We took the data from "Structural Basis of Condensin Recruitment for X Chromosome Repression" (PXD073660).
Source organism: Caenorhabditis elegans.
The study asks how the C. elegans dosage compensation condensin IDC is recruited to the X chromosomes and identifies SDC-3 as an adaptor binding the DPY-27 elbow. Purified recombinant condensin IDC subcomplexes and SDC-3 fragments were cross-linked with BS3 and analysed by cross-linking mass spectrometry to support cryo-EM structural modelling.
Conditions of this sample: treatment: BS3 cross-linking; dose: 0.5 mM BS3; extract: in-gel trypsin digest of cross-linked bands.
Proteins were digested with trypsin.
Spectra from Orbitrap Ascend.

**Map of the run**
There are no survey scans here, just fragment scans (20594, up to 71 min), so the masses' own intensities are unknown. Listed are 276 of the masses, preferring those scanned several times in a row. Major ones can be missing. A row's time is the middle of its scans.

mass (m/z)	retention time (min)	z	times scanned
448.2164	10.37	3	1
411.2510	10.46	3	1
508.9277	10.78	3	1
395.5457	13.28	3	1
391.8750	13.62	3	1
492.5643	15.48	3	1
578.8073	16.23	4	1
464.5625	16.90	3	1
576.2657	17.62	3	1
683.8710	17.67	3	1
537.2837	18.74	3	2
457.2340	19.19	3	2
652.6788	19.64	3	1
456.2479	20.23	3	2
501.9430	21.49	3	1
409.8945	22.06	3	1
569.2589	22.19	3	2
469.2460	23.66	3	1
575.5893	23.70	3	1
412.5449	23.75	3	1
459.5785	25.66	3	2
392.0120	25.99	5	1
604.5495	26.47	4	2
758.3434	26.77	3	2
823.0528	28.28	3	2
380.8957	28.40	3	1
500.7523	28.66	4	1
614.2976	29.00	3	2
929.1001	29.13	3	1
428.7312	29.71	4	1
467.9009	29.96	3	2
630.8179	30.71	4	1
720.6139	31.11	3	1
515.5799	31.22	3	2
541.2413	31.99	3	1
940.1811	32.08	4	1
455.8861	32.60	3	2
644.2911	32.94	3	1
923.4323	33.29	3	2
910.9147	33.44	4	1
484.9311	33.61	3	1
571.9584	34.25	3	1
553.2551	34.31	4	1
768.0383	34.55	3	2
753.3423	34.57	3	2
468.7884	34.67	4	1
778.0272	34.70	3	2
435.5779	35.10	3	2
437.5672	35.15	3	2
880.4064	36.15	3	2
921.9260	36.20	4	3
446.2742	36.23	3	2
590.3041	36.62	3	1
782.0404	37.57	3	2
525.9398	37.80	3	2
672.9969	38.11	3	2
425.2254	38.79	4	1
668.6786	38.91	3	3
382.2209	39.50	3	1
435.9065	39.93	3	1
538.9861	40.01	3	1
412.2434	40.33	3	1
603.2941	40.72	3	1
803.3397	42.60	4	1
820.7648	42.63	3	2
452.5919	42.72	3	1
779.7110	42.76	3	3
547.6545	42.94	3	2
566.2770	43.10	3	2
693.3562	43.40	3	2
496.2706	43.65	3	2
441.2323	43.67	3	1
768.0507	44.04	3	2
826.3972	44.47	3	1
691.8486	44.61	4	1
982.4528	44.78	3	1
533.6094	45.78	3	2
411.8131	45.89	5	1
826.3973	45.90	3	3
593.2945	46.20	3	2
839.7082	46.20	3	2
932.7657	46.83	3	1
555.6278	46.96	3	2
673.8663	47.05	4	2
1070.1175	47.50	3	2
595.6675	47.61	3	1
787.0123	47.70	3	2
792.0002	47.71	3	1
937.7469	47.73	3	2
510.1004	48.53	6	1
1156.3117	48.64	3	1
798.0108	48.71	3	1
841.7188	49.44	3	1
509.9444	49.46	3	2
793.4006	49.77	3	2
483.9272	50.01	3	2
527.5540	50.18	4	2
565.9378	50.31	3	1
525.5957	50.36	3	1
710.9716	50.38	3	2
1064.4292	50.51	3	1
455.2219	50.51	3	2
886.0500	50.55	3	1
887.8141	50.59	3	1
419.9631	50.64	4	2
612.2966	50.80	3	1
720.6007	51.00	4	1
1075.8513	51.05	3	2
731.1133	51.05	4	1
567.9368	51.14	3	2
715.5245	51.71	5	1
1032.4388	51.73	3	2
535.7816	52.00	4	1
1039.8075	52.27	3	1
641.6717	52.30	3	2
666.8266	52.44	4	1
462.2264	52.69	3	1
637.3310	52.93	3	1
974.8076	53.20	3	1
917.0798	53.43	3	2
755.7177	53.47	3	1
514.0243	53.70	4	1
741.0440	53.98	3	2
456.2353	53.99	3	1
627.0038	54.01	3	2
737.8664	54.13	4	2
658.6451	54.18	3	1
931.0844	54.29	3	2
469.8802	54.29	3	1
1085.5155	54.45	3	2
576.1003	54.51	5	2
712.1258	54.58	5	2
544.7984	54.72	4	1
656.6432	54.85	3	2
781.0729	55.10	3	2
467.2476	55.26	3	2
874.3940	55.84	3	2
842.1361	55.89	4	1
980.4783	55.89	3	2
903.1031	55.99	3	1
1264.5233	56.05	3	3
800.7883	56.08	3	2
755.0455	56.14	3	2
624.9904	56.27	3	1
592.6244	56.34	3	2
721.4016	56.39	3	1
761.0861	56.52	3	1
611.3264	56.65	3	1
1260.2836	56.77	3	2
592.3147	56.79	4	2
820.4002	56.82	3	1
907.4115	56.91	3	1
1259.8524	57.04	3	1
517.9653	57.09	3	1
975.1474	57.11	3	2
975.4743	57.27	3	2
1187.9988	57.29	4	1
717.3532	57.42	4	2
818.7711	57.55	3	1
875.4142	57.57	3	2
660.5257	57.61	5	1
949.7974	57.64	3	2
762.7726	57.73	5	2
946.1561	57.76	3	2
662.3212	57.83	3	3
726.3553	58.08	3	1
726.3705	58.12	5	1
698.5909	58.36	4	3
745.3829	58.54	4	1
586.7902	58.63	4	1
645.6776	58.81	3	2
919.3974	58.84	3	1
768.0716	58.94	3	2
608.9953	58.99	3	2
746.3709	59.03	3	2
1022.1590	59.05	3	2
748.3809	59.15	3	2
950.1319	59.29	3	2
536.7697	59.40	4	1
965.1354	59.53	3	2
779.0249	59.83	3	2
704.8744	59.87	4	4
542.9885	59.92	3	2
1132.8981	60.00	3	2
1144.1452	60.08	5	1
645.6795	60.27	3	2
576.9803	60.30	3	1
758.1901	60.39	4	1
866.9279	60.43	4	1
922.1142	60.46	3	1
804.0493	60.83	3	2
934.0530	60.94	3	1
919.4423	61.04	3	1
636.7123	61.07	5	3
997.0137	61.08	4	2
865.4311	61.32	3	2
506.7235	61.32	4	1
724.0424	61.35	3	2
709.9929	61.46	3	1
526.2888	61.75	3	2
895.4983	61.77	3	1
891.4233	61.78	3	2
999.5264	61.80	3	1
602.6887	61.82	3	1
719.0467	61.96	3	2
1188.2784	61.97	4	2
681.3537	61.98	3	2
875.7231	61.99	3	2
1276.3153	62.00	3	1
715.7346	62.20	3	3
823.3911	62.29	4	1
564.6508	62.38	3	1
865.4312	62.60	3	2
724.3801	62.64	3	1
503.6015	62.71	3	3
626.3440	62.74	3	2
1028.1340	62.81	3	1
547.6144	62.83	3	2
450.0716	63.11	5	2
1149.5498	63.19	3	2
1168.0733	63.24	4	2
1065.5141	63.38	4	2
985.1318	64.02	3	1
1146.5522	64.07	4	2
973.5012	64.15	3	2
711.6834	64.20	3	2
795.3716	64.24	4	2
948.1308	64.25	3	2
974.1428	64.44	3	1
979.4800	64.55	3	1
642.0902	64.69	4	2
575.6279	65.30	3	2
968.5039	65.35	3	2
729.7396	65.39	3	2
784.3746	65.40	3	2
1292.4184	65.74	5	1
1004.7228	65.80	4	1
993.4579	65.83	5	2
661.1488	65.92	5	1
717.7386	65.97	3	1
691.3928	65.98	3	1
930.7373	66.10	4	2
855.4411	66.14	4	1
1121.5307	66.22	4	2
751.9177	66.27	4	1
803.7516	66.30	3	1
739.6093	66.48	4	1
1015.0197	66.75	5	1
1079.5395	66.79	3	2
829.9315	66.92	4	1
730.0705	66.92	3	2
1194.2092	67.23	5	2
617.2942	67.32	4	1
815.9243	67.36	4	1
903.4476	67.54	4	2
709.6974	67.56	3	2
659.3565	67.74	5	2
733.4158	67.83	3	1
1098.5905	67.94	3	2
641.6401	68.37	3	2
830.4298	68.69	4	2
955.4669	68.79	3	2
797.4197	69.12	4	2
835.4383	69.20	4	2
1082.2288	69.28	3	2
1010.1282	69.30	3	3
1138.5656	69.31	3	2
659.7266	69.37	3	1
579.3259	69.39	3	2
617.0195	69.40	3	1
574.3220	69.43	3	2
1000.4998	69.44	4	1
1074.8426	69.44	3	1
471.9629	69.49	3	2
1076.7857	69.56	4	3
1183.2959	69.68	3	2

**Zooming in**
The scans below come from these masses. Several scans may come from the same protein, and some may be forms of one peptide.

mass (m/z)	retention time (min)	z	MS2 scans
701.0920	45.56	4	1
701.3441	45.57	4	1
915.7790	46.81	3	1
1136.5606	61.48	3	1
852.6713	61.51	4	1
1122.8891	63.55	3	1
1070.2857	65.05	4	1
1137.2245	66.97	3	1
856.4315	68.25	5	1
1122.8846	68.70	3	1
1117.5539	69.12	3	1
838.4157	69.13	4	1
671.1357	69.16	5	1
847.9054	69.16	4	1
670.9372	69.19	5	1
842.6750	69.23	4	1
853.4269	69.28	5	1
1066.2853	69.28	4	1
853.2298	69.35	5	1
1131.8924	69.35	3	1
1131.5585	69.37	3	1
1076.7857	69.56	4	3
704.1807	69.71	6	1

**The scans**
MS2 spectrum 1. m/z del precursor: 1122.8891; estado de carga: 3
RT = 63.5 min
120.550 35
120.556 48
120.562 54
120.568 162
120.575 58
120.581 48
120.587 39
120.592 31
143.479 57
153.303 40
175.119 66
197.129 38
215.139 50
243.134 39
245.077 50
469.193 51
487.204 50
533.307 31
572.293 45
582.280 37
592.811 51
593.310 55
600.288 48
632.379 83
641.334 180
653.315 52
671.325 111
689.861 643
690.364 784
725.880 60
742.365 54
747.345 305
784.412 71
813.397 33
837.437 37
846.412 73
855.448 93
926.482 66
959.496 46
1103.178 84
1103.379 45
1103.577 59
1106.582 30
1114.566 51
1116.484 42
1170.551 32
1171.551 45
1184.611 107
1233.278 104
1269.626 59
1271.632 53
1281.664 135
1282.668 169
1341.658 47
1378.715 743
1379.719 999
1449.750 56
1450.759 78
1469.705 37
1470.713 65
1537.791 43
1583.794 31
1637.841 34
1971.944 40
Peak identities: 175.119 (y1 +R); 747.345 (y7); 846.412 (y8 +V); 959.496 (y9 +L); 1184.611 (y11 +PQ); 592.811 (y11^2); 1281.664 (y12 +P); 641.334 (y12^2); 1378.715 (y13 +P); 689.861 (y13^2); 1449.750 (y14 +A); 1637.841 (y16 +TS); 243.134 (b2 +EL); 487.204 (b4 +ED); 600.288 (b5 +I); 671.325 (b6 +A); 784.412 (b7 +L); 855.448 (b8 +A); 926.482 (b9 +A); 1170.551 (b11 +DE); 1269.626 (b12 +V); 1469.705 (b14 +AE); 469.193 (b4-H2O); 582.280 (b5-H2O); 653.315 (b6-H2O); 837.437 (b8-H2O); 215.139 (a2); 572.293 (a5); 245.077 (internal ED); 533.307 (internal PPPQL); 632.379 (internal PPPQLV); 593.310 (y11^2+i); 690.364 (y13^2+i); 1171.551 (b11+i); 1282.668 (y12+i); 1379.719 (y13+i); 1450.759 (y14+i); 1470.713 (b14+i)
Matches: {"ELEDIALAADEVAELM(ox)TSAPPPQLVGPSAEMR": 0.99}
From: Condensin complex subunit dpy-26 (dpy-26, G5EGE9)

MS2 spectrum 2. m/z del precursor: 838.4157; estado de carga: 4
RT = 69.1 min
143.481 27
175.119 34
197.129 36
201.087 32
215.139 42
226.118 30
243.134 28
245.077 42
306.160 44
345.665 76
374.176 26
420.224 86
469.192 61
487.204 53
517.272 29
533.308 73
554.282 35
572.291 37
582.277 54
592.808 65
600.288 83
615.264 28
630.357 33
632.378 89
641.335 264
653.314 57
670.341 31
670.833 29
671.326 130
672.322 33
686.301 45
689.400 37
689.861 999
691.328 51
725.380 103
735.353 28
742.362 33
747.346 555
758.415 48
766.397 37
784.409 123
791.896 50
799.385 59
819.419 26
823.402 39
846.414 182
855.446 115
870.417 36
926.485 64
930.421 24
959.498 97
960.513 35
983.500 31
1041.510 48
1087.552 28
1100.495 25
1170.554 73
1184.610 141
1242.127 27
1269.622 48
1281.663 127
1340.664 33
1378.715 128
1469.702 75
Compared with scan 1, this peptide measures about 16.01 Da lighter. The peaks in common include that scan's y8, y9, y11, y11^2, y12, y12^2, y13 and y13^2.
Peak identities: 175.119 (y1 +R); 306.160 (y2 +M); 345.665 (y6^2); 747.346 (y7 +G); 374.176 (y7^2); 846.414 (y8 +V); 959.498 (y9 +L); 1087.552 (y10 +Q); 1184.610 (y11 +P); 592.808 (y11^2); 1281.663 (y12 +P); 641.335 (y12^2); 1378.715 (y13 +P); 689.861 (y13^2); 725.380 (y14^2 +A); 819.419 (y16^2 +TS); 243.134 (b2 +EL); 487.204 (b4 +ED); 600.288 (b5 +I); 671.326 (b6 +A); 784.409 (b7 +L); 855.446 (b8 +A); 926.485 (b9 +A); 1041.510 (b10 +D); 1170.554 (b11 +E); 1269.622 (b12 +V); 1340.664 (b13 +A); 1469.702 (b14 +E); 469.192 (b4-H2O); 582.277 (b5-H2O); 653.314 (b6-H2O); 766.397 (b7-H2O); 215.139 (a2); 572.291 (a5); 201.087 (internal AE); 226.118 (internal PQ); 245.077 (internal ED); 420.224 (internal PPPQ); 533.308 (internal PPPQL); 632.378 (internal PPPQLV)
Matches: {"ELEDIALAADEVAELMTSAPPPQLVGPSAEMR": 0.99}
From: Condensin complex subunit dpy-26 (dpy-26, G5EGE9)

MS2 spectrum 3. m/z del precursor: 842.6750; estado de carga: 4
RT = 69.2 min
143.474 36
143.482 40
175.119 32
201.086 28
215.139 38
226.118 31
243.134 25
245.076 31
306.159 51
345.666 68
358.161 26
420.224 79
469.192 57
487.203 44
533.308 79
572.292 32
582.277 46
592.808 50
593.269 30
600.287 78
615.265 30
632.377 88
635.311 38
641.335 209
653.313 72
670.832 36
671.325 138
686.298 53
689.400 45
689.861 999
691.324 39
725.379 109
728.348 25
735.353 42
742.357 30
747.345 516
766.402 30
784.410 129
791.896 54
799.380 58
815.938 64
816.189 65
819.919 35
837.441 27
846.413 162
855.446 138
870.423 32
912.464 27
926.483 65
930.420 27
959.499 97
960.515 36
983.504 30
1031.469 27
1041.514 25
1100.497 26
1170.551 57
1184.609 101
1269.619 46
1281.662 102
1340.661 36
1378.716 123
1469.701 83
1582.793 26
Peak identities: 175.119 (y1 +R); 306.159 (y2 +M); 593.269 (y5 +SAE); 345.666 (y6^2 +P); 747.345 (y7 +G); 846.413 (y8 +V); 959.499 (y9 +L); 1184.609 (y11 +PQ); 592.808 (y11^2); 1281.662 (y12 +P); 641.335 (y12^2); 1378.716 (y13 +P); 689.861 (y13^2); 725.379 (y14^2 +A); 243.134 (b2 +EL); 487.203 (b4 +ED); 600.287 (b5 +I); 671.325 (b6 +A); 784.410 (b7 +L); 855.446 (b8 +A); 926.483 (b9 +A); 1041.514 (b10 +D); 1170.551 (b11 +E); 1269.619 (b12 +V); 1340.661 (b13 +A); 1469.701 (b14 +E); 1582.793 (b15 +L); 469.192 (b4-H2O); 582.277 (b5-H2O); 653.313 (b6-H2O); 766.402 (b7-H2O); 837.441 (b8-H2O); 215.139 (a2); 572.292 (a5); 201.086 (internal AE); 226.118 (internal PQ); 245.076 (internal ED); 358.161 (internal LED); 420.224 (internal PPPQ); 533.308 (internal PPPQL); 632.377 (internal PPPQLV)
Matches: {"ELEDIALAADEVAELM(ox)TSAPPPQLVGPSAEMR via the M+1 peak": 0.90}
From: Condensin complex subunit dpy-26 (dpy-26, G5EGE9)

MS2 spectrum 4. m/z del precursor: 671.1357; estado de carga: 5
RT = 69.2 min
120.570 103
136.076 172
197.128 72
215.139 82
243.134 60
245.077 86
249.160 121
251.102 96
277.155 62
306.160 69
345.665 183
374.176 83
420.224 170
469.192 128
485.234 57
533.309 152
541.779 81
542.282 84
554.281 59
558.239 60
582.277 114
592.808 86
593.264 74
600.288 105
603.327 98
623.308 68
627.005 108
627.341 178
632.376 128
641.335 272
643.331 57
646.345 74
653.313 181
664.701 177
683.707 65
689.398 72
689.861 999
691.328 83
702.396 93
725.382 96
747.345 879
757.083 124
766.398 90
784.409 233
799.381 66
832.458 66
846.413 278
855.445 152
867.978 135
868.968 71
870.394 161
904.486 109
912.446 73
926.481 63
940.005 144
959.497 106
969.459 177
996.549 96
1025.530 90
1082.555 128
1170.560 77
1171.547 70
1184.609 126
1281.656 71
Peak identities: 306.160 (y2 +MR); 345.665 (y6^2); 747.345 (y7 +G); 374.176 (y7^2); 846.413 (y8 +V); 959.497 (y9 +L); 1184.609 (y11 +PQ); 592.808 (y11^2); 1281.656 (y12 +P); 641.335 (y12^2); 689.861 (y13^2 +P); 725.382 (y14^2 +A); 243.134 (b2 +EL); 600.288 (b5 +EDI); 784.409 (b7 +AL); 855.445 (b8 +A); 926.481 (b9 +A); 1170.560 (b11 +DE); 469.192 (b4-H2O); 582.277 (b5-H2O); 653.313 (b6-H2O); 766.398 (b7-H2O); 215.139 (a2); 245.077 (internal ED); 420.224 (internal PPPQ); 533.309 (internal PPPQL); 632.376 (internal PPPQLV)
Matches: {"ELEDIALAADEVAELMTSAPPPQLVGPSAEMR via the M+1 peak": 0.99}
From: Condensin complex subunit dpy-26 (dpy-26, G5EGE9)

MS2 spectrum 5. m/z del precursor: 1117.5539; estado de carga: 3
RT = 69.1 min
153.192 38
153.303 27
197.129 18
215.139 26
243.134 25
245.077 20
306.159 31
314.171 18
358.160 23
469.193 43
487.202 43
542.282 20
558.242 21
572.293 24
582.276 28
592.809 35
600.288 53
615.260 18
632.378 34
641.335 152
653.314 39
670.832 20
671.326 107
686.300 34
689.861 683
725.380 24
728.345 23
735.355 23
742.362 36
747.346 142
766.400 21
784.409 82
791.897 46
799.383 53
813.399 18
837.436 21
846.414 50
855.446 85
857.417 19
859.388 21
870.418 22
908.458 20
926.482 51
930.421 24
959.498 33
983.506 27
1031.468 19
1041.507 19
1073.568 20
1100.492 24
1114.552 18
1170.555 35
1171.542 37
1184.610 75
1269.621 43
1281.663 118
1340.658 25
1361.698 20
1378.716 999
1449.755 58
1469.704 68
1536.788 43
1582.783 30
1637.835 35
The same neutral mass as scan 2, in a different charge state and at about the same time. Recurring here: scan 2's y9, y11, y11^2, y12, y12^2, y13, y13^2 and y14^2.
Peak identities: 306.159 (y2 +MR); 747.346 (y7); 846.414 (y8 +V); 959.498 (y9 +L); 1184.610 (y11 +PQ); 592.809 (y11^2); 1281.663 (y12 +P); 641.335 (y12^2); 1378.716 (y13 +P); 689.861 (y13^2); 1449.755 (y14 +A); 725.380 (y14^2); 1536.788 (y15 +S); 1637.835 (y16 +T); 243.134 (b2 +EL); 487.202 (b4 +ED); 600.288 (b5 +I); 671.326 (b6 +A); 784.409 (b7 +L); 855.446 (b8 +A); 926.482 (b9 +A); 1041.507 (b10 +D); 1170.555 (b11 +E); 1269.621 (b12 +V); 1340.658 (b13 +A); 1469.704 (b14 +E); 1582.783 (b15 +L); 1361.698 (y13-NH3); 469.193 (b4-H2O); 582.276 (b5-H2O); 653.314 (b6-H2O); 766.400 (b7-H2O); 837.436 (b8-H2O); 215.139 (a2); 572.293 (a5); 245.077 (internal ED); 314.171 (internal AEL); 358.160 (internal LED); 632.378 (internal PPPQLV)
Matches: {"ELEDIALAADEVAELMTSAPPPQLVGPSAEMR": 0.99}
From: Condensin complex subunit dpy-26 (dpy-26, G5EGE9)

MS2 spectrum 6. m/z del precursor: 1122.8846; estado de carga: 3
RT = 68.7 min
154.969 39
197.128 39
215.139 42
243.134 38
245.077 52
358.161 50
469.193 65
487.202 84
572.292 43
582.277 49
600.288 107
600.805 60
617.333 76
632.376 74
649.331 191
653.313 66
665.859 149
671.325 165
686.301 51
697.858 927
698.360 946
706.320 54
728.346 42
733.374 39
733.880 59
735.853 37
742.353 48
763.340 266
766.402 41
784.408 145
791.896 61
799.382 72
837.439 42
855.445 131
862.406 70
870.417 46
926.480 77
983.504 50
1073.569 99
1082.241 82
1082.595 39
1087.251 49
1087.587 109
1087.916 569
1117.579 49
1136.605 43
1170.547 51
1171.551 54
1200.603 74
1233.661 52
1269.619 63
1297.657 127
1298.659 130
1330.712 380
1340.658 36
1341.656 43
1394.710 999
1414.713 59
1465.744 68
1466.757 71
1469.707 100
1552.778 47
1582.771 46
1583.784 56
The same precursor as scan 1, but 5 min later. A modification may sit on another residue here, which would move the fragments between the two sites. The peaks in common include that scan's b5, b6, b7, b8, b9, b11, b12 and b14.
Peak identities: 706.320 (y6); 763.340 (y7 +G); 862.406 (y8 +V); 1200.603 (y11 +PQL); 600.805 (y11^2); 1297.657 (y12 +P); 649.331 (y12^2); 1394.710 (y13 +P); 697.858 (y13^2); 1465.744 (y14 +A); 733.374 (y14^2); 1552.778 (y15 +S); 243.134 (b2 +EL); 487.202 (b4 +ED); 600.288 (b5 +I); 671.325 (b6 +A); 784.408 (b7 +L); 855.445 (b8 +A); 926.480 (b9 +A); 1170.547 (b11 +DE); 1269.619 (b12 +V); 1340.658 (b13 +A); 1469.707 (b14 +E); 1582.771 (b15 +L); 1136.605 (y11-CH4SO); 1233.661 (y12-CH4SO); 617.333 (y12-CH4SO^2); 1330.712 (y13-CH4SO); 665.859 (y13-CH4SO^2); 469.193 (b4-H2O); 582.277 (b5-H2O); 653.313 (b6-H2O); 766.402 (b7-H2O); 837.439 (b8-H2O); 215.139 (a2); 572.292 (a5); 245.077 (internal ED); 358.161 (internal LED); 632.376 (internal PPPQLV); 698.360 (y13^2+i); 733.880 (y14^2+i); 1171.551 (b11+i); 1298.659 (y12+i); 1341.656 (b13+i); 1466.757 (y14+i); 1583.784 (b15+i)
Matches: {"ELEDIALAADEVAELMTSAPPPQLVGPSAEM(ox)R": 0.98}
From: Condensin complex subunit dpy-26 (dpy-26, G5EGE9)

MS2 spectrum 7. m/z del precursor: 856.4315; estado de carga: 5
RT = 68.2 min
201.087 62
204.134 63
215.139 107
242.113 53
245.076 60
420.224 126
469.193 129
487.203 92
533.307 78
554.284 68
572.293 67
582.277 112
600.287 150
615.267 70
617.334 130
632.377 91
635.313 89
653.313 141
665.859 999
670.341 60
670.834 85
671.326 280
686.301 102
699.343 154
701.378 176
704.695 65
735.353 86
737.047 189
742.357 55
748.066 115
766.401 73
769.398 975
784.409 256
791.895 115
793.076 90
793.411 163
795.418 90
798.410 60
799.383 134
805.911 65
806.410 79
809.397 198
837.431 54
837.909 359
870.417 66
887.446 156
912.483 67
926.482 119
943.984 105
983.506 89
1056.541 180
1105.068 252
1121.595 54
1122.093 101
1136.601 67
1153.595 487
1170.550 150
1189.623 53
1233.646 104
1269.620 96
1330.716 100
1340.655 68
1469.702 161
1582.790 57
Compared with scan 1, the neutral mass is about 911.48 Da heavier. Recurring here: that scan's b4, b5, b6, b7, b9, b11, b12 and b14.
Peak identities: 204.134 (y2 +GK); 809.397 (y14^2); 837.909 (y15^2 +G); 887.446 (y16^2 +V); 943.984 (y17^2 +L); 1056.541 (y19^2 +PQ); 704.695 (y19^3); 1105.068 (y20^2 +P); 737.047 (y20^3); 1153.595 (y21^2 +P); 769.398 (y21^3); 793.076 (y22^3 +A); 487.203 (b4); 600.287 (b5 +I); 671.326 (b6 +A); 784.409 (b7 +L); 926.482 (b9 +AA); 1170.550 (b11 +DE); 1269.620 (b12 +V); 1340.655 (b13 +A); 1469.702 (b14 +E); 1582.790 (b15 +L); 912.483 (y8-H2O); 805.911 (y15-CH4SO^2); 1121.595 (y21-CH4SO^2); 469.193 (b4-H2O); 582.277 (b5-H2O); 653.313 (b6-H2O); 766.401 (b7-H2O); 837.431 (b8-H2O); 215.139 (a2); 572.293 (a5); 201.087 (internal AE); 242.113 (internal GPS); 245.076 (internal ED); 420.224 (internal PPPQ); 533.307 (internal PPPQL); 632.377 (internal PPPQLV); 793.411 (y22^3+i); 806.410 (y15-CH4SO^2+i); 1122.093 (y21-CH4SO^2+i)
Matches: {"ELEDIALAADEVAELMTSAPPPQLVGPSAEM(ox)REEIQNIGK": 0.99}
From: Condensin complex subunit dpy-26 (dpy-26, G5EGE9)

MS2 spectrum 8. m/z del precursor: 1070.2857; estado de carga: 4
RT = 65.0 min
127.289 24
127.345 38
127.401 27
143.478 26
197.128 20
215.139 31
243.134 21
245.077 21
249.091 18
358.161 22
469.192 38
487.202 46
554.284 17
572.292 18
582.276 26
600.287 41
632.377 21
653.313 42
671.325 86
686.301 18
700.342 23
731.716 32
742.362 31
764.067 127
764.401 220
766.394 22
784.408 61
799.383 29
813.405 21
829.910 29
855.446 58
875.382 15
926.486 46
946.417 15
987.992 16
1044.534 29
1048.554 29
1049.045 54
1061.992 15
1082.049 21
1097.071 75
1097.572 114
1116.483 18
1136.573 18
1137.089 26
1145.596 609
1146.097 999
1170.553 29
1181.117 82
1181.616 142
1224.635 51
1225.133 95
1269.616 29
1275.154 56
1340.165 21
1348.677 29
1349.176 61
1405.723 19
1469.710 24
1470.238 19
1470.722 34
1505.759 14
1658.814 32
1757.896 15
Same neutral mass as scan 7, in a different charge state, but 3 min earlier. A modification may sit on another residue here, which would move the fragments between the two sites. Recurring here: that scan's b4, b5, b6, b7, b9, b11, b12 and b14.
Peak identities: 1658.814 (y15); 829.910 (y15^2); 1757.896 (y16 +V); 1097.071 (y20^2); 731.716 (y20^3); 1145.596 (y21^2 +P); 764.067 (y21^3); 1181.117 (y22^2 +A); 1224.635 (y23^2 +S); 1275.154 (y24^2 +T); 1348.677 (y25^2 +M(ox)); 243.134 (b2 +EL); 487.202 (b4 +ED); 600.287 (b5 +I); 671.325 (b6 +A); 784.408 (b7 +L); 855.446 (b8 +A); 926.486 (b9 +A); 1170.553 (b11 +DE); 1269.616 (b12 +V); 1469.710 (b14 +AE); 1137.089 (y21-NH3^2); 1340.165 (y25-NH3^2); 469.192 (b4-H2O); 582.276 (b5-H2O); 653.313 (b6-H2O); 766.394 (b7-H2O); 215.139 (a2); 572.292 (a5); 245.077 (internal ED); 249.091 (internal M(ox)T); 358.161 (internal LED); 632.377 (internal PPPQLV); 764.401 (y21^3+i); 1097.572 (y20^2+i); 1146.097 (y21^2+i); 1181.616 (y22^2+i); 1225.133 (y23^2+i); 1349.176 (y25^2+i); 1470.722 (b14+i)
Matches: {"ELEDIALAADEVAELM(ox)TSAPPPQLVGPSAEMREEIQNIGK": 0.90}
From: Condensin complex subunit dpy-26 (dpy-26, G5EGE9)

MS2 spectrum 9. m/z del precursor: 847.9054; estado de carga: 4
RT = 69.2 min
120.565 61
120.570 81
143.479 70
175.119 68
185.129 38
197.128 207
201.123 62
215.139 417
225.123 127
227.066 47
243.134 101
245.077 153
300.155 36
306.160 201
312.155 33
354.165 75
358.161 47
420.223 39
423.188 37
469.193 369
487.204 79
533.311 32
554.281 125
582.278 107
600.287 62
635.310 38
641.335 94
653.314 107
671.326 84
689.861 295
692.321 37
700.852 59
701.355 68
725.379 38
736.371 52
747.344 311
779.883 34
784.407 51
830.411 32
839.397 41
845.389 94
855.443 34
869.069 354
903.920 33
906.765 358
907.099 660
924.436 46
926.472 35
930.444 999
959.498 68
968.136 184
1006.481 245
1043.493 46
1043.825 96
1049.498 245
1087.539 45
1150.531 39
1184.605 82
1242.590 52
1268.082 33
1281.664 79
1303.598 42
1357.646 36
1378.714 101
Relative to scan 5, the neutral mass is about 37.95 Da heavier. The peaks in common include that scan's y7, y9, y11, y12, y12^2, y13, y13^2 and y14^2.
Peak identities: 175.119 (y1 +R); 306.160 (y2 +M); 747.344 (y7); 959.498 (y9 +LV); 1184.605 (y11 +PQ); 1281.664 (y12 +P); 641.335 (y12^2); 1378.714 (y13 +P); 689.861 (y13^2); 725.379 (y14^2 +A); 243.134 (b2 +EL); 487.204 (b4 +ED); 600.287 (b5 +I); 671.326 (b6 +A); 784.407 (b7 +L); 855.443 (b8 +A); 225.123 (b2-H2O); 354.165 (b3-H2O); 469.193 (b4-H2O); 582.278 (b5-H2O); 653.314 (b6-H2O); 215.139 (a2); 300.155 (internal DIA); 358.161 (internal LED); 420.223 (internal PPPQ); 533.311 (internal PPPQL)
Matches: {"ELEDIALAADEVAELMTSAPPPQLVGPSAEMR, carrying a calcium ion in place of two protons (+37.947 Da) at an undetermined site": 0.90}
From: Condensin complex subunit dpy-26 (dpy-26, G5EGE9)

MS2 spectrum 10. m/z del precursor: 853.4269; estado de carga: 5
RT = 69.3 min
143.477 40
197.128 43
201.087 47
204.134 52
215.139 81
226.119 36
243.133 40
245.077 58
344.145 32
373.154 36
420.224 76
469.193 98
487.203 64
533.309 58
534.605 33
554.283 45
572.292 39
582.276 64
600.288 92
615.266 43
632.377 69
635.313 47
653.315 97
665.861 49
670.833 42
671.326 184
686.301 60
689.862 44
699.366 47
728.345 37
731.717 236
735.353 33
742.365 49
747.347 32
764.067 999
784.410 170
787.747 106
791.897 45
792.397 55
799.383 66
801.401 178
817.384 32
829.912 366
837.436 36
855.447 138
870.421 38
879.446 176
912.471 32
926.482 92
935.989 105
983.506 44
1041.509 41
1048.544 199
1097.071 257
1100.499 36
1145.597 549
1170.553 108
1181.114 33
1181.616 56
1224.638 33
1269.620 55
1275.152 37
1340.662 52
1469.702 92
Peak identities: 204.134 (y2 +GK); 801.401 (y14^2); 534.605 (y14^3); 829.912 (y15^2 +G); 879.446 (y16^2 +V); 935.989 (y17^2 +L); 1048.544 (y19^2 +PQ); 699.366 (y19^3); 1097.071 (y20^2 +P); 731.717 (y20^3); 1145.597 (y21^2 +P); 764.067 (y21^3); 1181.114 (y22^2 +A); 787.747 (y22^3); 1224.638 (y23^2 +S); 1275.152 (y24^2 +T); 243.133 (b2 +EL); 487.203 (b4 +ED); 600.288 (b5 +I); 671.326 (b6 +A); 784.410 (b7 +L); 855.447 (b8 +A); 926.482 (b9 +A); 1041.509 (b10 +D); 1170.553 (b11 +E); 1269.620 (b12 +V); 1340.662 (b13 +A); 1469.702 (b14 +E); 912.471 (y8-H2O); 792.397 (y14-H2O^2); 469.193 (b4-H2O); 582.276 (b5-H2O); 653.315 (b6-H2O); 837.436 (b8-H2O); 215.139 (a2); 572.292 (a5); 201.087 (internal AE); 226.119 (internal PQ); 245.077 (internal ED); 344.145 (internal DEV); 420.224 (internal PPPQ); 533.309 (internal PPPQL); 632.377 (internal PPPQLV); 1181.616 (y22^2+i)
Matches: {"ELEDIALAADEVAELMTSAPPPQLVGPSAEMREEIQNIGK via the M+1 peak": 0.99}
From: Condensin complex subunit dpy-26 (dpy-26, G5EGE9)

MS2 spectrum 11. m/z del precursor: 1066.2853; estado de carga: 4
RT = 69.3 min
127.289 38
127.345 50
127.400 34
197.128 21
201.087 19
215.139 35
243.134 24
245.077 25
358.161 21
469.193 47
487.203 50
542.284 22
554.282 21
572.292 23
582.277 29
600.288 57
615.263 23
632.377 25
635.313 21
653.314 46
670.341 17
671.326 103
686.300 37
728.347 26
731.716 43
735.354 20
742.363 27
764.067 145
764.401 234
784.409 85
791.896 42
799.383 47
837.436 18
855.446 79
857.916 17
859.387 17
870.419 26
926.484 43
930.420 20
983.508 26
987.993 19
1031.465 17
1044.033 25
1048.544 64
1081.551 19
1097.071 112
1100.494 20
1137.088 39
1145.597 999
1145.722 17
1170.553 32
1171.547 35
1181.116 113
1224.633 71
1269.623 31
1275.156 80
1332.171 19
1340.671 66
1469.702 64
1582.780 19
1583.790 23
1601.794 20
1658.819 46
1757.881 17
Relative to scan 8, this peptide measures about 16.00 Da lighter. The peaks in common include that scan's y16, y20^2, y20^3, y21^2, y21^3, y22^2, y23^2 and y24^2.
Peak identities: 1601.794 (y14); 1658.819 (y15 +G); 1757.881 (y16 +V); 1048.544 (y19^2 +PQL); 1097.071 (y20^2 +P); 731.716 (y20^3); 1145.597 (y21^2 +P); 764.067 (y21^3); 1181.116 (y22^2 +A); 1224.633 (y23^2 +S); 1275.156 (y24^2 +T); 243.134 (b2 +EL); 487.203 (b4 +ED); 600.288 (b5 +I); 671.326 (b6 +A); 784.409 (b7 +L); 855.446 (b8 +A); 926.484 (b9 +A); 1170.553 (b11 +DE); 1269.623 (b12 +V); 1469.702 (b14 +AE); 1582.780 (b15 +L); 1583.790 (y14-H2O); 1137.088 (y21-NH3^2); 1332.171 (y25-NH3^2); 469.193 (b4-H2O); 582.277 (b5-H2O); 653.314 (b6-H2O); 837.436 (b8-H2O); 215.139 (a2); 572.292 (a5); 201.087 (internal AE); 245.077 (internal ED); 358.161 (internal LED); 632.377 (internal PPPQLV); 764.401 (y21^3+i); 1171.547 (b11+i)
Matches: {"ELEDIALAADEVAELMTSAPPPQLVGPSAEMREEIQNIGK": 0.98}
From: Condensin complex subunit dpy-26 (dpy-26, G5EGE9)

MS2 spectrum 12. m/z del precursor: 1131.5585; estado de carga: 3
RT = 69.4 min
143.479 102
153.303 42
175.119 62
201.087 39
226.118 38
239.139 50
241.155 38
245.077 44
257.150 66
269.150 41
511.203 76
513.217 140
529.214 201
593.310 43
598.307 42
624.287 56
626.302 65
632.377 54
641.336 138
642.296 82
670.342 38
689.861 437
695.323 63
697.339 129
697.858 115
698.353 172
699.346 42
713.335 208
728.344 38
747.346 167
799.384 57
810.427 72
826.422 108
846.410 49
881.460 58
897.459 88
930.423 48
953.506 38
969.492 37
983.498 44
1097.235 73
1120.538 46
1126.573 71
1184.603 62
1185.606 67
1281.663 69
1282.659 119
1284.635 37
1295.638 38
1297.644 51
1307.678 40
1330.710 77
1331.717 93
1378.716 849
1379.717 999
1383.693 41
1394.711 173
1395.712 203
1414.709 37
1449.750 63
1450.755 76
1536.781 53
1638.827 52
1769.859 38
Peak identities: 175.119 (y1 +R); 747.346 (y7); 846.410 (y8 +V); 1184.603 (y11 +PQL); 1281.663 (y12 +P); 641.336 (y12^2); 1378.716 (y13 +P); 689.861 (y13^2); 1449.750 (y14 +A); 1536.781 (y15 +S); 529.214 (b4); 642.296 (b5 +I); 713.335 (b6 +A); 826.422 (b7 +L); 897.459 (b8 +A); 511.203 (b4-H2O); 624.287 (b5-H2O); 695.323 (b6-H2O); 257.150 (a2); 201.087 (internal AE); 226.118 (internal PQ); 245.077 (internal ED); 632.377 (internal PPPQLV); 1185.606 (y11+i); 1379.717 (y13+i); 1450.755 (y14+i)
Matches: {"(ac)-ELEDIALAADEVAELMTSAPPPQLVGPSAEMR": 0.35, "none of these": 0.65}
From: Condensin complex subunit dpy-26 (dpy-26, G5EGE9), if the peptide is right

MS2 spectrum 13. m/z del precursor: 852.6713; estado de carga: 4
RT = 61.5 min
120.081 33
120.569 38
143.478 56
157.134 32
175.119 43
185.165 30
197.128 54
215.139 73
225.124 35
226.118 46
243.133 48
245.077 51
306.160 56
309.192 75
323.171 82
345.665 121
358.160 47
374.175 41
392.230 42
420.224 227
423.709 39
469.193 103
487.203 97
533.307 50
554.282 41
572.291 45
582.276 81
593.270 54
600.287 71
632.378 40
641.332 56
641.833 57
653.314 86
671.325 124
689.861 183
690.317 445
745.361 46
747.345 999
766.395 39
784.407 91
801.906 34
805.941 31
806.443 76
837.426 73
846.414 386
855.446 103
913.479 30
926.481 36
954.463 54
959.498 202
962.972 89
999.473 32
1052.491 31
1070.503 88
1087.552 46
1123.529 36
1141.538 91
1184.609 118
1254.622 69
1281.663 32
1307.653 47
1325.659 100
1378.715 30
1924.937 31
Peak identities: no assignments
Matches: unassigned

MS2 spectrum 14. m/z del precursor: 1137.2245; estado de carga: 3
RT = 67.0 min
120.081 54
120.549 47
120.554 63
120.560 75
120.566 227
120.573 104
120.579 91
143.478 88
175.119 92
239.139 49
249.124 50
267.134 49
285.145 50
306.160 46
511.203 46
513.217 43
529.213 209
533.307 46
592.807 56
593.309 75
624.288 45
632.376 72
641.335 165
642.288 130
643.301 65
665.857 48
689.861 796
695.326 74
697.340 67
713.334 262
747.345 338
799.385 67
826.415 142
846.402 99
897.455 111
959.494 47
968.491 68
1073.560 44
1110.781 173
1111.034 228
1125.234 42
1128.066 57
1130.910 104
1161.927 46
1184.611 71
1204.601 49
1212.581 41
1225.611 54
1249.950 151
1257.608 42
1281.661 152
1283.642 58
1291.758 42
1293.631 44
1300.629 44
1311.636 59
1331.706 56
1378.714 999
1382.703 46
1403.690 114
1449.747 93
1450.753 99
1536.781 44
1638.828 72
Peak identities: 175.119 (y1 +R); 306.160 (y2 +M); 747.345 (y7); 959.494 (y9 +LV); 1184.611 (y11 +PQ); 592.807 (y11^2); 1281.661 (y12 +P); 641.335 (y12^2); 1378.714 (y13 +P); 689.861 (y13^2); 1449.747 (y14 +A); 1536.781 (y15 +S); 1212.581 (y23-NH3^2); 533.307 (internal PPPQL); 632.376 (internal PPPQLV); 593.309 (y11^2+i); 1450.753 (y14+i)
Matches: {"(carb)-ELEDIALAADEVAELM(ox)TSAPPPQLVGPSAEMR": 0.35, "none of these": 0.65}
From: Condensin complex subunit dpy-26 (dpy-26, G5EGE9), if the peptide is right

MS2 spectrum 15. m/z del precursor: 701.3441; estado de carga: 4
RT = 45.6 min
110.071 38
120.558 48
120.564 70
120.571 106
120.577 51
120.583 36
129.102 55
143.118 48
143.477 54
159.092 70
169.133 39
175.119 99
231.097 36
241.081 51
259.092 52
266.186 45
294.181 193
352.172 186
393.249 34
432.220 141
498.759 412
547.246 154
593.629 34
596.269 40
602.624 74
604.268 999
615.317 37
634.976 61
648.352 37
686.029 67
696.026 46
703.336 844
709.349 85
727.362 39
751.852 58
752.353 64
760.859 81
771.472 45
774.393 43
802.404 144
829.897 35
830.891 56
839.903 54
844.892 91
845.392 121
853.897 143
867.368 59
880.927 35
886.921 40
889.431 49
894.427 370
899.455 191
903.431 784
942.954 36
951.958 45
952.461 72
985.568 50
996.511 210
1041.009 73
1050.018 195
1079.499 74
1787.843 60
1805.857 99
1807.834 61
Peak identities: 175.119 (y1 +R); 432.220 (y3 +QE); 547.246 (y4 +D); 604.268 (y5 +G); 703.336 (y6 +V); 352.172 (y6^2); 802.404 (y7 +V); 899.455 (y8 +P); 996.511 (y9 +P); 498.759 (y9^2); 259.092 (b2 +EE); 727.362 (b6); 241.081 (b2-H2O); 596.269 (b5-H2O); 709.349 (b6-H2O); 231.097 (a2); 294.181 (internal VPP); 393.249 (internal VPPV); 110.071 (imm. H); 159.092 (imm. W)
Matches: {"EEIQNIGK(cm)NDNAHWVPPVVGDQER": 0.30, "none of these": 0.70}
From: Condensin complex subunit dpy-26 (dpy-26, G5EGE9), if the peptide is right

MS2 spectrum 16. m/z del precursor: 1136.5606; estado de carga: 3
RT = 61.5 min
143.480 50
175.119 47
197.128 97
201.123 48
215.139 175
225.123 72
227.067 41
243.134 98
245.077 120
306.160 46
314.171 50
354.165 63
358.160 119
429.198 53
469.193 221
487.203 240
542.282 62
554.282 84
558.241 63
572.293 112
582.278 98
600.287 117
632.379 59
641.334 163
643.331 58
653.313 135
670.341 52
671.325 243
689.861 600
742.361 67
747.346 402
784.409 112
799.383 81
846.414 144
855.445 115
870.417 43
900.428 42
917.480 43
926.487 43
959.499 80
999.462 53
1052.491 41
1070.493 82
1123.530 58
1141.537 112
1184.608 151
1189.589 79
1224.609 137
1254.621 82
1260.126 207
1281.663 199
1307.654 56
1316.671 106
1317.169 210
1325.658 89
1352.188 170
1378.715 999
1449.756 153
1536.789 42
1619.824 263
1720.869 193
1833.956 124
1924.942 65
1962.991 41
Peak identities: no assignments
Matches: no peptide assigned

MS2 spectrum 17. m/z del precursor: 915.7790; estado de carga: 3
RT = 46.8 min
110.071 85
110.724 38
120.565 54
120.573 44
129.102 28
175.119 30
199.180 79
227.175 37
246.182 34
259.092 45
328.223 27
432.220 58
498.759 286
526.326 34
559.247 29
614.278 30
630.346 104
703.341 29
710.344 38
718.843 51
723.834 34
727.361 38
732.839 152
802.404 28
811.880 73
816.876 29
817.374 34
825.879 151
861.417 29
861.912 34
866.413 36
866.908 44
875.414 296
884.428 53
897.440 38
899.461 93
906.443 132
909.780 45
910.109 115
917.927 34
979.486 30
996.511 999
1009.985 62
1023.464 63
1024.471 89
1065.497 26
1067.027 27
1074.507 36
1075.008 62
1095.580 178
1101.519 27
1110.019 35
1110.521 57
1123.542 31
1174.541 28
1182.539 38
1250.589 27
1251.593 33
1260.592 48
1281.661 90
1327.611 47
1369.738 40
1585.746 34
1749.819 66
Peak identities: 175.119 (y1 +R); 432.220 (y3 +QE); 703.341 (y6 +VGD); 802.404 (y7 +V); 899.461 (y8 +P); 996.511 (y9 +P); 498.759 (y9^2); 1095.580 (y10 +V); 1281.661 (y11 +W); 1009.985 (y18^2); 1123.542 (y20^2 +NI); 259.092 (b2 +EE); 614.278 (b5 +IQN); 727.361 (b6 +I); 1327.611 (b12); 732.839 (b13^2 +H); 825.879 (b14^2 +W); 1749.819 (b15 +V); 875.414 (b15^2); 979.486 (y9-NH3); 723.834 (b13-H2O^2); 816.876 (b14-H2O^2); 817.374 (b14-NH3^2); 866.413 (b15-H2O^2); 866.908 (b15-NH3^2); 909.780 (p-H2O^3); 910.109 (p-NH3^3); 110.071 (imm. H)
Matches: {"EEIQNIGKN(deam)DNAHWVPPVVGDQER": 0.50, "EEIQNIGKNDN(deam)AHWVPPVVGDQER": 0.45}
The fragments leave the site open.
From: Condensin complex subunit dpy-26 (dpy-26, G5EGE9)

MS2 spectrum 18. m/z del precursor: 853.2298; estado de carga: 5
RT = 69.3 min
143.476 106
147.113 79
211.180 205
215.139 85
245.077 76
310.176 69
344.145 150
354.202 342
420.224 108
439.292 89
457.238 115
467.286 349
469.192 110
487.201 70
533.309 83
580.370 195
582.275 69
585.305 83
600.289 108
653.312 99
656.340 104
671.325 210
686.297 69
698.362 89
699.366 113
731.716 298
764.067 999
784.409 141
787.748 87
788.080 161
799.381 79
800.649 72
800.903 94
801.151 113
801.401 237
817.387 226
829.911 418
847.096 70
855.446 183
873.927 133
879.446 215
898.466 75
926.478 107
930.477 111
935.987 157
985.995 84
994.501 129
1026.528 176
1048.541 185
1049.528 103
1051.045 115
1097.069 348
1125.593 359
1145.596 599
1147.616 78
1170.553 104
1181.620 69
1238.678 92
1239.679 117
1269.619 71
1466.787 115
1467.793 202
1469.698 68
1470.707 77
The same neutral mass as scan 11, in a different charge state and at about the same time. The peaks in common include scan 11's b11, b12, b14, y19^2, y20^2, y20^3, y21^2 and y21^3.
Peak identities: 147.113 (y1 +K); 801.401 (y14^2); 829.911 (y15^2 +G); 879.446 (y16^2 +V); 935.987 (y17^2 +L); 1048.541 (y19^2 +PQ); 699.366 (y19^3); 1097.069 (y20^2 +P); 731.716 (y20^3); 1145.596 (y21^2 +P); 764.067 (y21^3); 787.748 (y22^3 +A); 487.201 (b4); 600.289 (b5 +I); 671.325 (b6 +A); 784.409 (b7 +L); 855.446 (b8 +A); 926.478 (b9 +A); 1170.553 (b11 +DE); 1269.619 (b12 +V); 1469.698 (b14 +AE); 457.238 (y8-NH3^2); 469.192 (b4-H2O); 582.275 (b5-H2O); 653.312 (b6-H2O); 215.139 (a2); 245.077 (internal ED); 344.145 (internal DEV); 420.224 (internal PPPQ); 533.309 (internal PPPQL); 788.080 (y22^3+i); 1470.707 (b14+i)
Matches: {"ELEDIALAADEVAELMTSAPPPQLVGPSAEMREEIQNIGK": 0.90}
From: Condensin complex subunit dpy-26 (dpy-26, G5EGE9)

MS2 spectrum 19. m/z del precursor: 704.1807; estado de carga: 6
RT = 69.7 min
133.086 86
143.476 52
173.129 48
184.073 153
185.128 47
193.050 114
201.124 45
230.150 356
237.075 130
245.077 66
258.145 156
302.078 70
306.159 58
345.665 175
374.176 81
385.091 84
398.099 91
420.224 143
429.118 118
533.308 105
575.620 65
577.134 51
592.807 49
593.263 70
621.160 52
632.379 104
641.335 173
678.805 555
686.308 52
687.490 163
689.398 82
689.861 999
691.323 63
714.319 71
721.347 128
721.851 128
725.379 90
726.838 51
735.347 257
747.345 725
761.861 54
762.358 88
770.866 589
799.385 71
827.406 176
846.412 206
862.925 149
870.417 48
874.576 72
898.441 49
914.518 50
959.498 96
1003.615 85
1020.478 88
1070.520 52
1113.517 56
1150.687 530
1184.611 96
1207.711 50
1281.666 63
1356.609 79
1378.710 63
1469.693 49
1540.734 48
Relative to scan 5, this peptide measures about 869.40 Da heavier. Recurring here: that scan's y9, y11, y11^2, y12, y12^2, y13, y13^2 and y14^2. Shifted by that mass: scan 5's b4 to 1356.609 (b11 here), b5 to 1469.693 (b12 here), b6 to 1540.734 (b13 here).
Peak identities: 306.159 (y2 +MR); 345.665 (y6^2); 747.345 (y7 +G); 374.176 (y7^2); 846.412 (y8 +V); 959.498 (y9 +L); 1184.611 (y11 +PQ); 592.807 (y11^2); 1281.666 (y12 +P); 641.335 (y12^2); 1378.710 (y13 +P); 689.861 (y13^2); 725.379 (y14^2 +A); 1356.609 (b11); 678.805 (b11^2); 1469.693 (b12 +I); 735.347 (b12^2); 1540.734 (b13 +A); 770.866 (b13^2); 827.406 (b14^2 +L); 862.925 (b15^2 +A); 898.441 (b16^2 +A); 1020.478 (b18^2 +DE); 1070.520 (y10-NH3); 726.838 (b12-NH3^2); 761.861 (b13-H2O^2); 762.358 (b13-NH3^2); 185.128 (internal IA); 245.077 (internal ED); 420.224 (internal PPPQ); 533.308 (internal PPPQL); 632.379 (internal PPPQLV)
Matches: {"NEQDVQRELEDIALAADEVAELMTSAPPPQLVGPSAEMR": 0.99}
From: Condensin complex subunit dpy-26 (dpy-26, G5EGE9)

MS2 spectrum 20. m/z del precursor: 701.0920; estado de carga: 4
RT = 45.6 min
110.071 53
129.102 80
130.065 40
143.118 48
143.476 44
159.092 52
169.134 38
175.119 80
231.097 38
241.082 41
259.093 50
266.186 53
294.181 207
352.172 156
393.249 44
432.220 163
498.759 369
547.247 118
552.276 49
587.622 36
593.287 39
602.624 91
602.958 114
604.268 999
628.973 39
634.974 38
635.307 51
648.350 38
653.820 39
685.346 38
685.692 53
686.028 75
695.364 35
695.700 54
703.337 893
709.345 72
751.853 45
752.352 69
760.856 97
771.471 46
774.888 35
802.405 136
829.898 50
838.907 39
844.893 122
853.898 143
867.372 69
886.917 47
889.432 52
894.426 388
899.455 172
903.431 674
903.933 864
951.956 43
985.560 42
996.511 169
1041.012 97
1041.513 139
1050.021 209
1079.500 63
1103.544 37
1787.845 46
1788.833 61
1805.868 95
Peak identities: 175.119 (y1 +R); 432.220 (y3 +QE); 547.247 (y4 +D); 604.268 (y5 +G); 703.337 (y6 +V); 352.172 (y6^2); 802.405 (y7 +V); 899.455 (y8 +P); 996.511 (y9 +P); 498.759 (y9^2); 259.093 (b2 +EE); 760.856 (b13^2); 853.898 (b14^2 +W); 1805.868 (b15 +V); 903.431 (b15^2); 602.624 (b15^3); 951.956 (b16^2 +P); 634.974 (b16^3); 1050.021 (b18^2 +PV); 241.082 (b2-H2O); 709.345 (b6-H2O); 751.853 (b13-H2O^2); 844.893 (b14-H2O^2); 1787.845 (b15-H2O); 1788.833 (b15-NH3); 894.426 (b15-H2O^2); 1041.012 (b18-H2O^2); 1041.513 (b18-NH3^2); 231.097 (a2); 294.181 (internal VPP); 393.249 (internal VPPV); 110.071 (imm. H); 159.092 (imm. W); 602.958 (b15^3+i); 635.307 (b16^3+i); 752.352 (b13-H2O^2+i); 903.933 (b15^2+i)
Matches: {"EEIQNIGK(cam)NDNAHWVPPVVGDQER": 0.15, "EEIQNIGKNDNAH(cam)WVPPVVGDQER": 0.15, "EEIQNIGKND(cam)NAHWVPPVVGDQER": 0.05, "none of these": 0.65}
The fragments leave the site open.
From: Condensin complex subunit dpy-26 (dpy-26, G5EGE9), if the peptide is right

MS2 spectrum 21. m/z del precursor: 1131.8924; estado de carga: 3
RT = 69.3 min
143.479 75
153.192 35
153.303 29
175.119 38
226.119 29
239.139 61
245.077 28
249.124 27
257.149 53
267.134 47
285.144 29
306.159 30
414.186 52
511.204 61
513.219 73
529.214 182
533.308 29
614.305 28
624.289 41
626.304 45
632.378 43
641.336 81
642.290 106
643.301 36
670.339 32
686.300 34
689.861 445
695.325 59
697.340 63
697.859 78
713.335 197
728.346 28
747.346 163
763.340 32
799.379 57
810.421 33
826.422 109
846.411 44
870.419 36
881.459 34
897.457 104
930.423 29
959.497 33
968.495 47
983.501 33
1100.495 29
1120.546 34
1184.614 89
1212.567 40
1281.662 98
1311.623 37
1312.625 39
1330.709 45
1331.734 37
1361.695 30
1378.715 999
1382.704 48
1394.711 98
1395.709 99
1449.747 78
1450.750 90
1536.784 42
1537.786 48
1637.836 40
Peak identities: 175.119 (y1 +R); 306.159 (y2 +M); 747.346 (y7); 846.411 (y8 +V); 959.497 (y9 +L); 1184.614 (y11 +PQ); 1281.662 (y12 +P); 641.336 (y12^2); 1378.715 (y13 +P); 689.861 (y13^2); 1449.747 (y14 +A); 1536.784 (y15 +S); 1637.836 (y16 +T); 1312.625 (b12); 1361.695 (y13-NH3); 810.421 (y16-H2O^2); 226.119 (internal PQ); 245.077 (internal ED); 533.308 (internal PPPQL); 632.378 (internal PPPQLV); 1450.750 (y14+i); 1537.786 (y15+i)
Matches: {"(carb)-ELEDIALAADEVAELMTSAPPPQLVGPSAEMR": 0.35, "none of these": 0.65}
From: Condensin complex subunit dpy-26 (dpy-26, G5EGE9), if the peptide is right

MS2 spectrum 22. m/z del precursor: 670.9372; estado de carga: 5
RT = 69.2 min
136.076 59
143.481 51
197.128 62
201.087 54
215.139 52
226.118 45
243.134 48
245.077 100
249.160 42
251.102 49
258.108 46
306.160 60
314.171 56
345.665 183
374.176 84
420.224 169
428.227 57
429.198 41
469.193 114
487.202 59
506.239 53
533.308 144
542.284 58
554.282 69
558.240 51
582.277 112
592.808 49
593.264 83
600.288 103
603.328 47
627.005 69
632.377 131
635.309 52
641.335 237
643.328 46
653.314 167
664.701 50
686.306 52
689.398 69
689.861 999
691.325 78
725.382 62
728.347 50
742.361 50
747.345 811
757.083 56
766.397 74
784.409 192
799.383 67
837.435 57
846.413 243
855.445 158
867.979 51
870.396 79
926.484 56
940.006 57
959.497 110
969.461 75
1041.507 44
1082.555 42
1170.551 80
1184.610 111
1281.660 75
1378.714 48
The same neutral mass as scan 5, in a different charge state and at about the same time. Shared peaks include scan 5's y9, y11, y11^2, y12, y12^2, y13, y13^2 and y14^2.
Peak identities: 306.160 (y2 +MR); 506.239 (y4 +AE); 345.665 (y6^2 +PS); 747.345 (y7 +G); 374.176 (y7^2); 846.413 (y8 +V); 959.497 (y9 +L); 1184.610 (y11 +PQ); 592.808 (y11^2); 1281.660 (y12 +P); 641.335 (y12^2); 1378.714 (y13 +P); 689.861 (y13^2); 725.382 (y14^2 +A); 243.134 (b2 +EL); 487.202 (b4 +ED); 600.288 (b5 +I); 784.409 (b7 +AL); 855.445 (b8 +A); 926.484 (b9 +A); 1041.507 (b10 +D); 1170.551 (b11 +E); 469.193 (b4-H2O); 582.277 (b5-H2O); 653.314 (b6-H2O); 766.397 (b7-H2O); 837.435 (b8-H2O); 215.139 (a2); 201.087 (internal AE); 226.118 (internal PQ); 245.077 (internal ED); 258.108 (internal AAD); 314.171 (internal AEL); 420.224 (internal PPPQ); 429.198 (internal EDIA); 533.308 (internal PPPQL); 632.377 (internal PPPQLV)
Matches: {"ELEDIALAADEVAELMTSAPPPQLVGPSAEMR": 0.99}
From: Condensin complex subunit dpy-26 (dpy-26, G5EGE9)

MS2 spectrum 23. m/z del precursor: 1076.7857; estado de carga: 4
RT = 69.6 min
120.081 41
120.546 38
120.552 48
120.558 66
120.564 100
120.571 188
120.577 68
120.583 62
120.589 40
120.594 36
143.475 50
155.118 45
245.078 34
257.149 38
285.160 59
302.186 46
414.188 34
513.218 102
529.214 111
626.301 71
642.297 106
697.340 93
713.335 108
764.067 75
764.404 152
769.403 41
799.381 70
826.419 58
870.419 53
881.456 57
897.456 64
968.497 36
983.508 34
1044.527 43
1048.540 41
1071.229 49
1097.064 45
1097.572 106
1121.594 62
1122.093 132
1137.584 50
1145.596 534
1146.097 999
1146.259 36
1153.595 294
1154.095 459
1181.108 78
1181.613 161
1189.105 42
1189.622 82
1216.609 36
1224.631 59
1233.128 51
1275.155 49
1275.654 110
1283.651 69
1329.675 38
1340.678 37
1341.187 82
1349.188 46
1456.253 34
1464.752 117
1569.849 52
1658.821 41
Peak identities: 1658.821 (y15); 1048.540 (y19^2); 1097.064 (y20^2 +P); 1145.596 (y21^2 +P); 764.067 (y21^3); 1181.108 (y22^2 +A); 1224.631 (y23^2 +S); 1275.155 (y24^2 +T); 1340.678 (y25^2 +M); 414.188 (b3 +(ac)-ELE); 529.214 (b4 +D); 642.297 (b5 +I); 713.335 (b6 +A); 826.419 (b7 +L); 897.456 (b8 +A); 968.497 (b9 +A); 257.149 (a2); 764.404 (y21^3+i); 1097.572 (y20^2+i); 1146.097 (y21^2+i); 1181.613 (y22^2+i); 1275.654 (y24^2+i); 1341.187 (y25^2+i)
Matches: {"(ac)-ELEDIALAADEVAELMTSAPPPQLVGPSAEMREEIQNIGK": 0.40, "none of these": 0.60}
From: Condensin complex subunit dpy-26 (dpy-26, G5EGE9), if the peptide is right

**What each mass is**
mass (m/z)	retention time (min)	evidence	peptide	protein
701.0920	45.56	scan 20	EEIQNIGK(cam)NDNAHWVPPVVGDQER (only a guess)	dpy-26, if the peptide is right
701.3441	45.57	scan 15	EEIQNIGK(cm)NDNAHWVPPVVGDQER (only a guess)	dpy-26, if the peptide is right
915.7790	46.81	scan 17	EEIQNIGKN(deam)DNAHWVPPVVGDQER (site uncertain)	dpy-26
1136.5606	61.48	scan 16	no label	-
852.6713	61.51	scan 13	no label	-
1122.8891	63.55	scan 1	ELEDIALAADEVAELM(ox)TSAPPPQLVGPSAEMR	dpy-26
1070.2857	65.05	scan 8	ELEDIALAADEVAELM(ox)TSAPPPQLVGPSAEMREEIQNIGK	dpy-26
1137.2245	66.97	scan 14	(carb)-ELEDIALAADEVAELM(ox)TSAPPPQLVGPSAEMR (only a guess)	dpy-26, if the peptide is right
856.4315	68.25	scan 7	ELEDIALAADEVAELMTSAPPPQLVGPSAEM(ox)REEIQNIGK	dpy-26
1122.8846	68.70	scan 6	ELEDIALAADEVAELMTSAPPPQLVGPSAEM(ox)R	dpy-26
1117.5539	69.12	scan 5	ELEDIALAADEVAELMTSAPPPQLVGPSAEMR	dpy-26
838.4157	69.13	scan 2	ELEDIALAADEVAELMTSAPPPQLVGPSAEMR	dpy-26
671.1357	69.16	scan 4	ELEDIALAADEVAELMTSAPPPQLVGPSAEMR via the M+1 peak	dpy-26
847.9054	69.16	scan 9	ELEDIALAADEVAELMTSAPPPQLVGPSAEMR with a calcium ion in place of two protons (+37.947 Da) (unlocalised)	dpy-26
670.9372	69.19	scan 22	ELEDIALAADEVAELMTSAPPPQLVGPSAEMR	dpy-26
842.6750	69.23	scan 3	ELEDIALAADEVAELM(ox)TSAPPPQLVGPSAEMR via the M+1 peak	dpy-26
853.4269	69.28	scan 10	ELEDIALAADEVAELMTSAPPPQLVGPSAEMREEIQNIGK via the M+1 peak	dpy-26
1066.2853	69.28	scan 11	ELEDIALAADEVAELMTSAPPPQLVGPSAEMREEIQNIGK	dpy-26
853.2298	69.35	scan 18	ELEDIALAADEVAELMTSAPPPQLVGPSAEMREEIQNIGK	dpy-26
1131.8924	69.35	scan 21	(carb)-ELEDIALAADEVAELMTSAPPPQLVGPSAEMR (only a guess)	dpy-26, if the peptide is right
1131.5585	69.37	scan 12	(ac)-ELEDIALAADEVAELMTSAPPPQLVGPSAEMR (only a guess)	dpy-26, if the peptide is right
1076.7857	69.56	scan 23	(ac)-ELEDIALAADEVAELMTSAPPPQLVGPSAEMREEIQNIGK (only a guess)	dpy-26, if the peptide is right
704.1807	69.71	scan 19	NEQDVQRELEDIALAADEVAELMTSAPPPQLVGPSAEMR	dpy-26

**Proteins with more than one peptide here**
- Scans 1, 2, 3, 4, 5, 6, 7, 8, 9, 10, 11, 17, 18, 19 and 22: 4 peptides of Condensin complex subunit dpy-26 (dpy-26, G5EGE9). These scans cover residues 703-765 of its 1263 residues. Scans 12, 14, 15, 20, 21 and 23 may belong here too.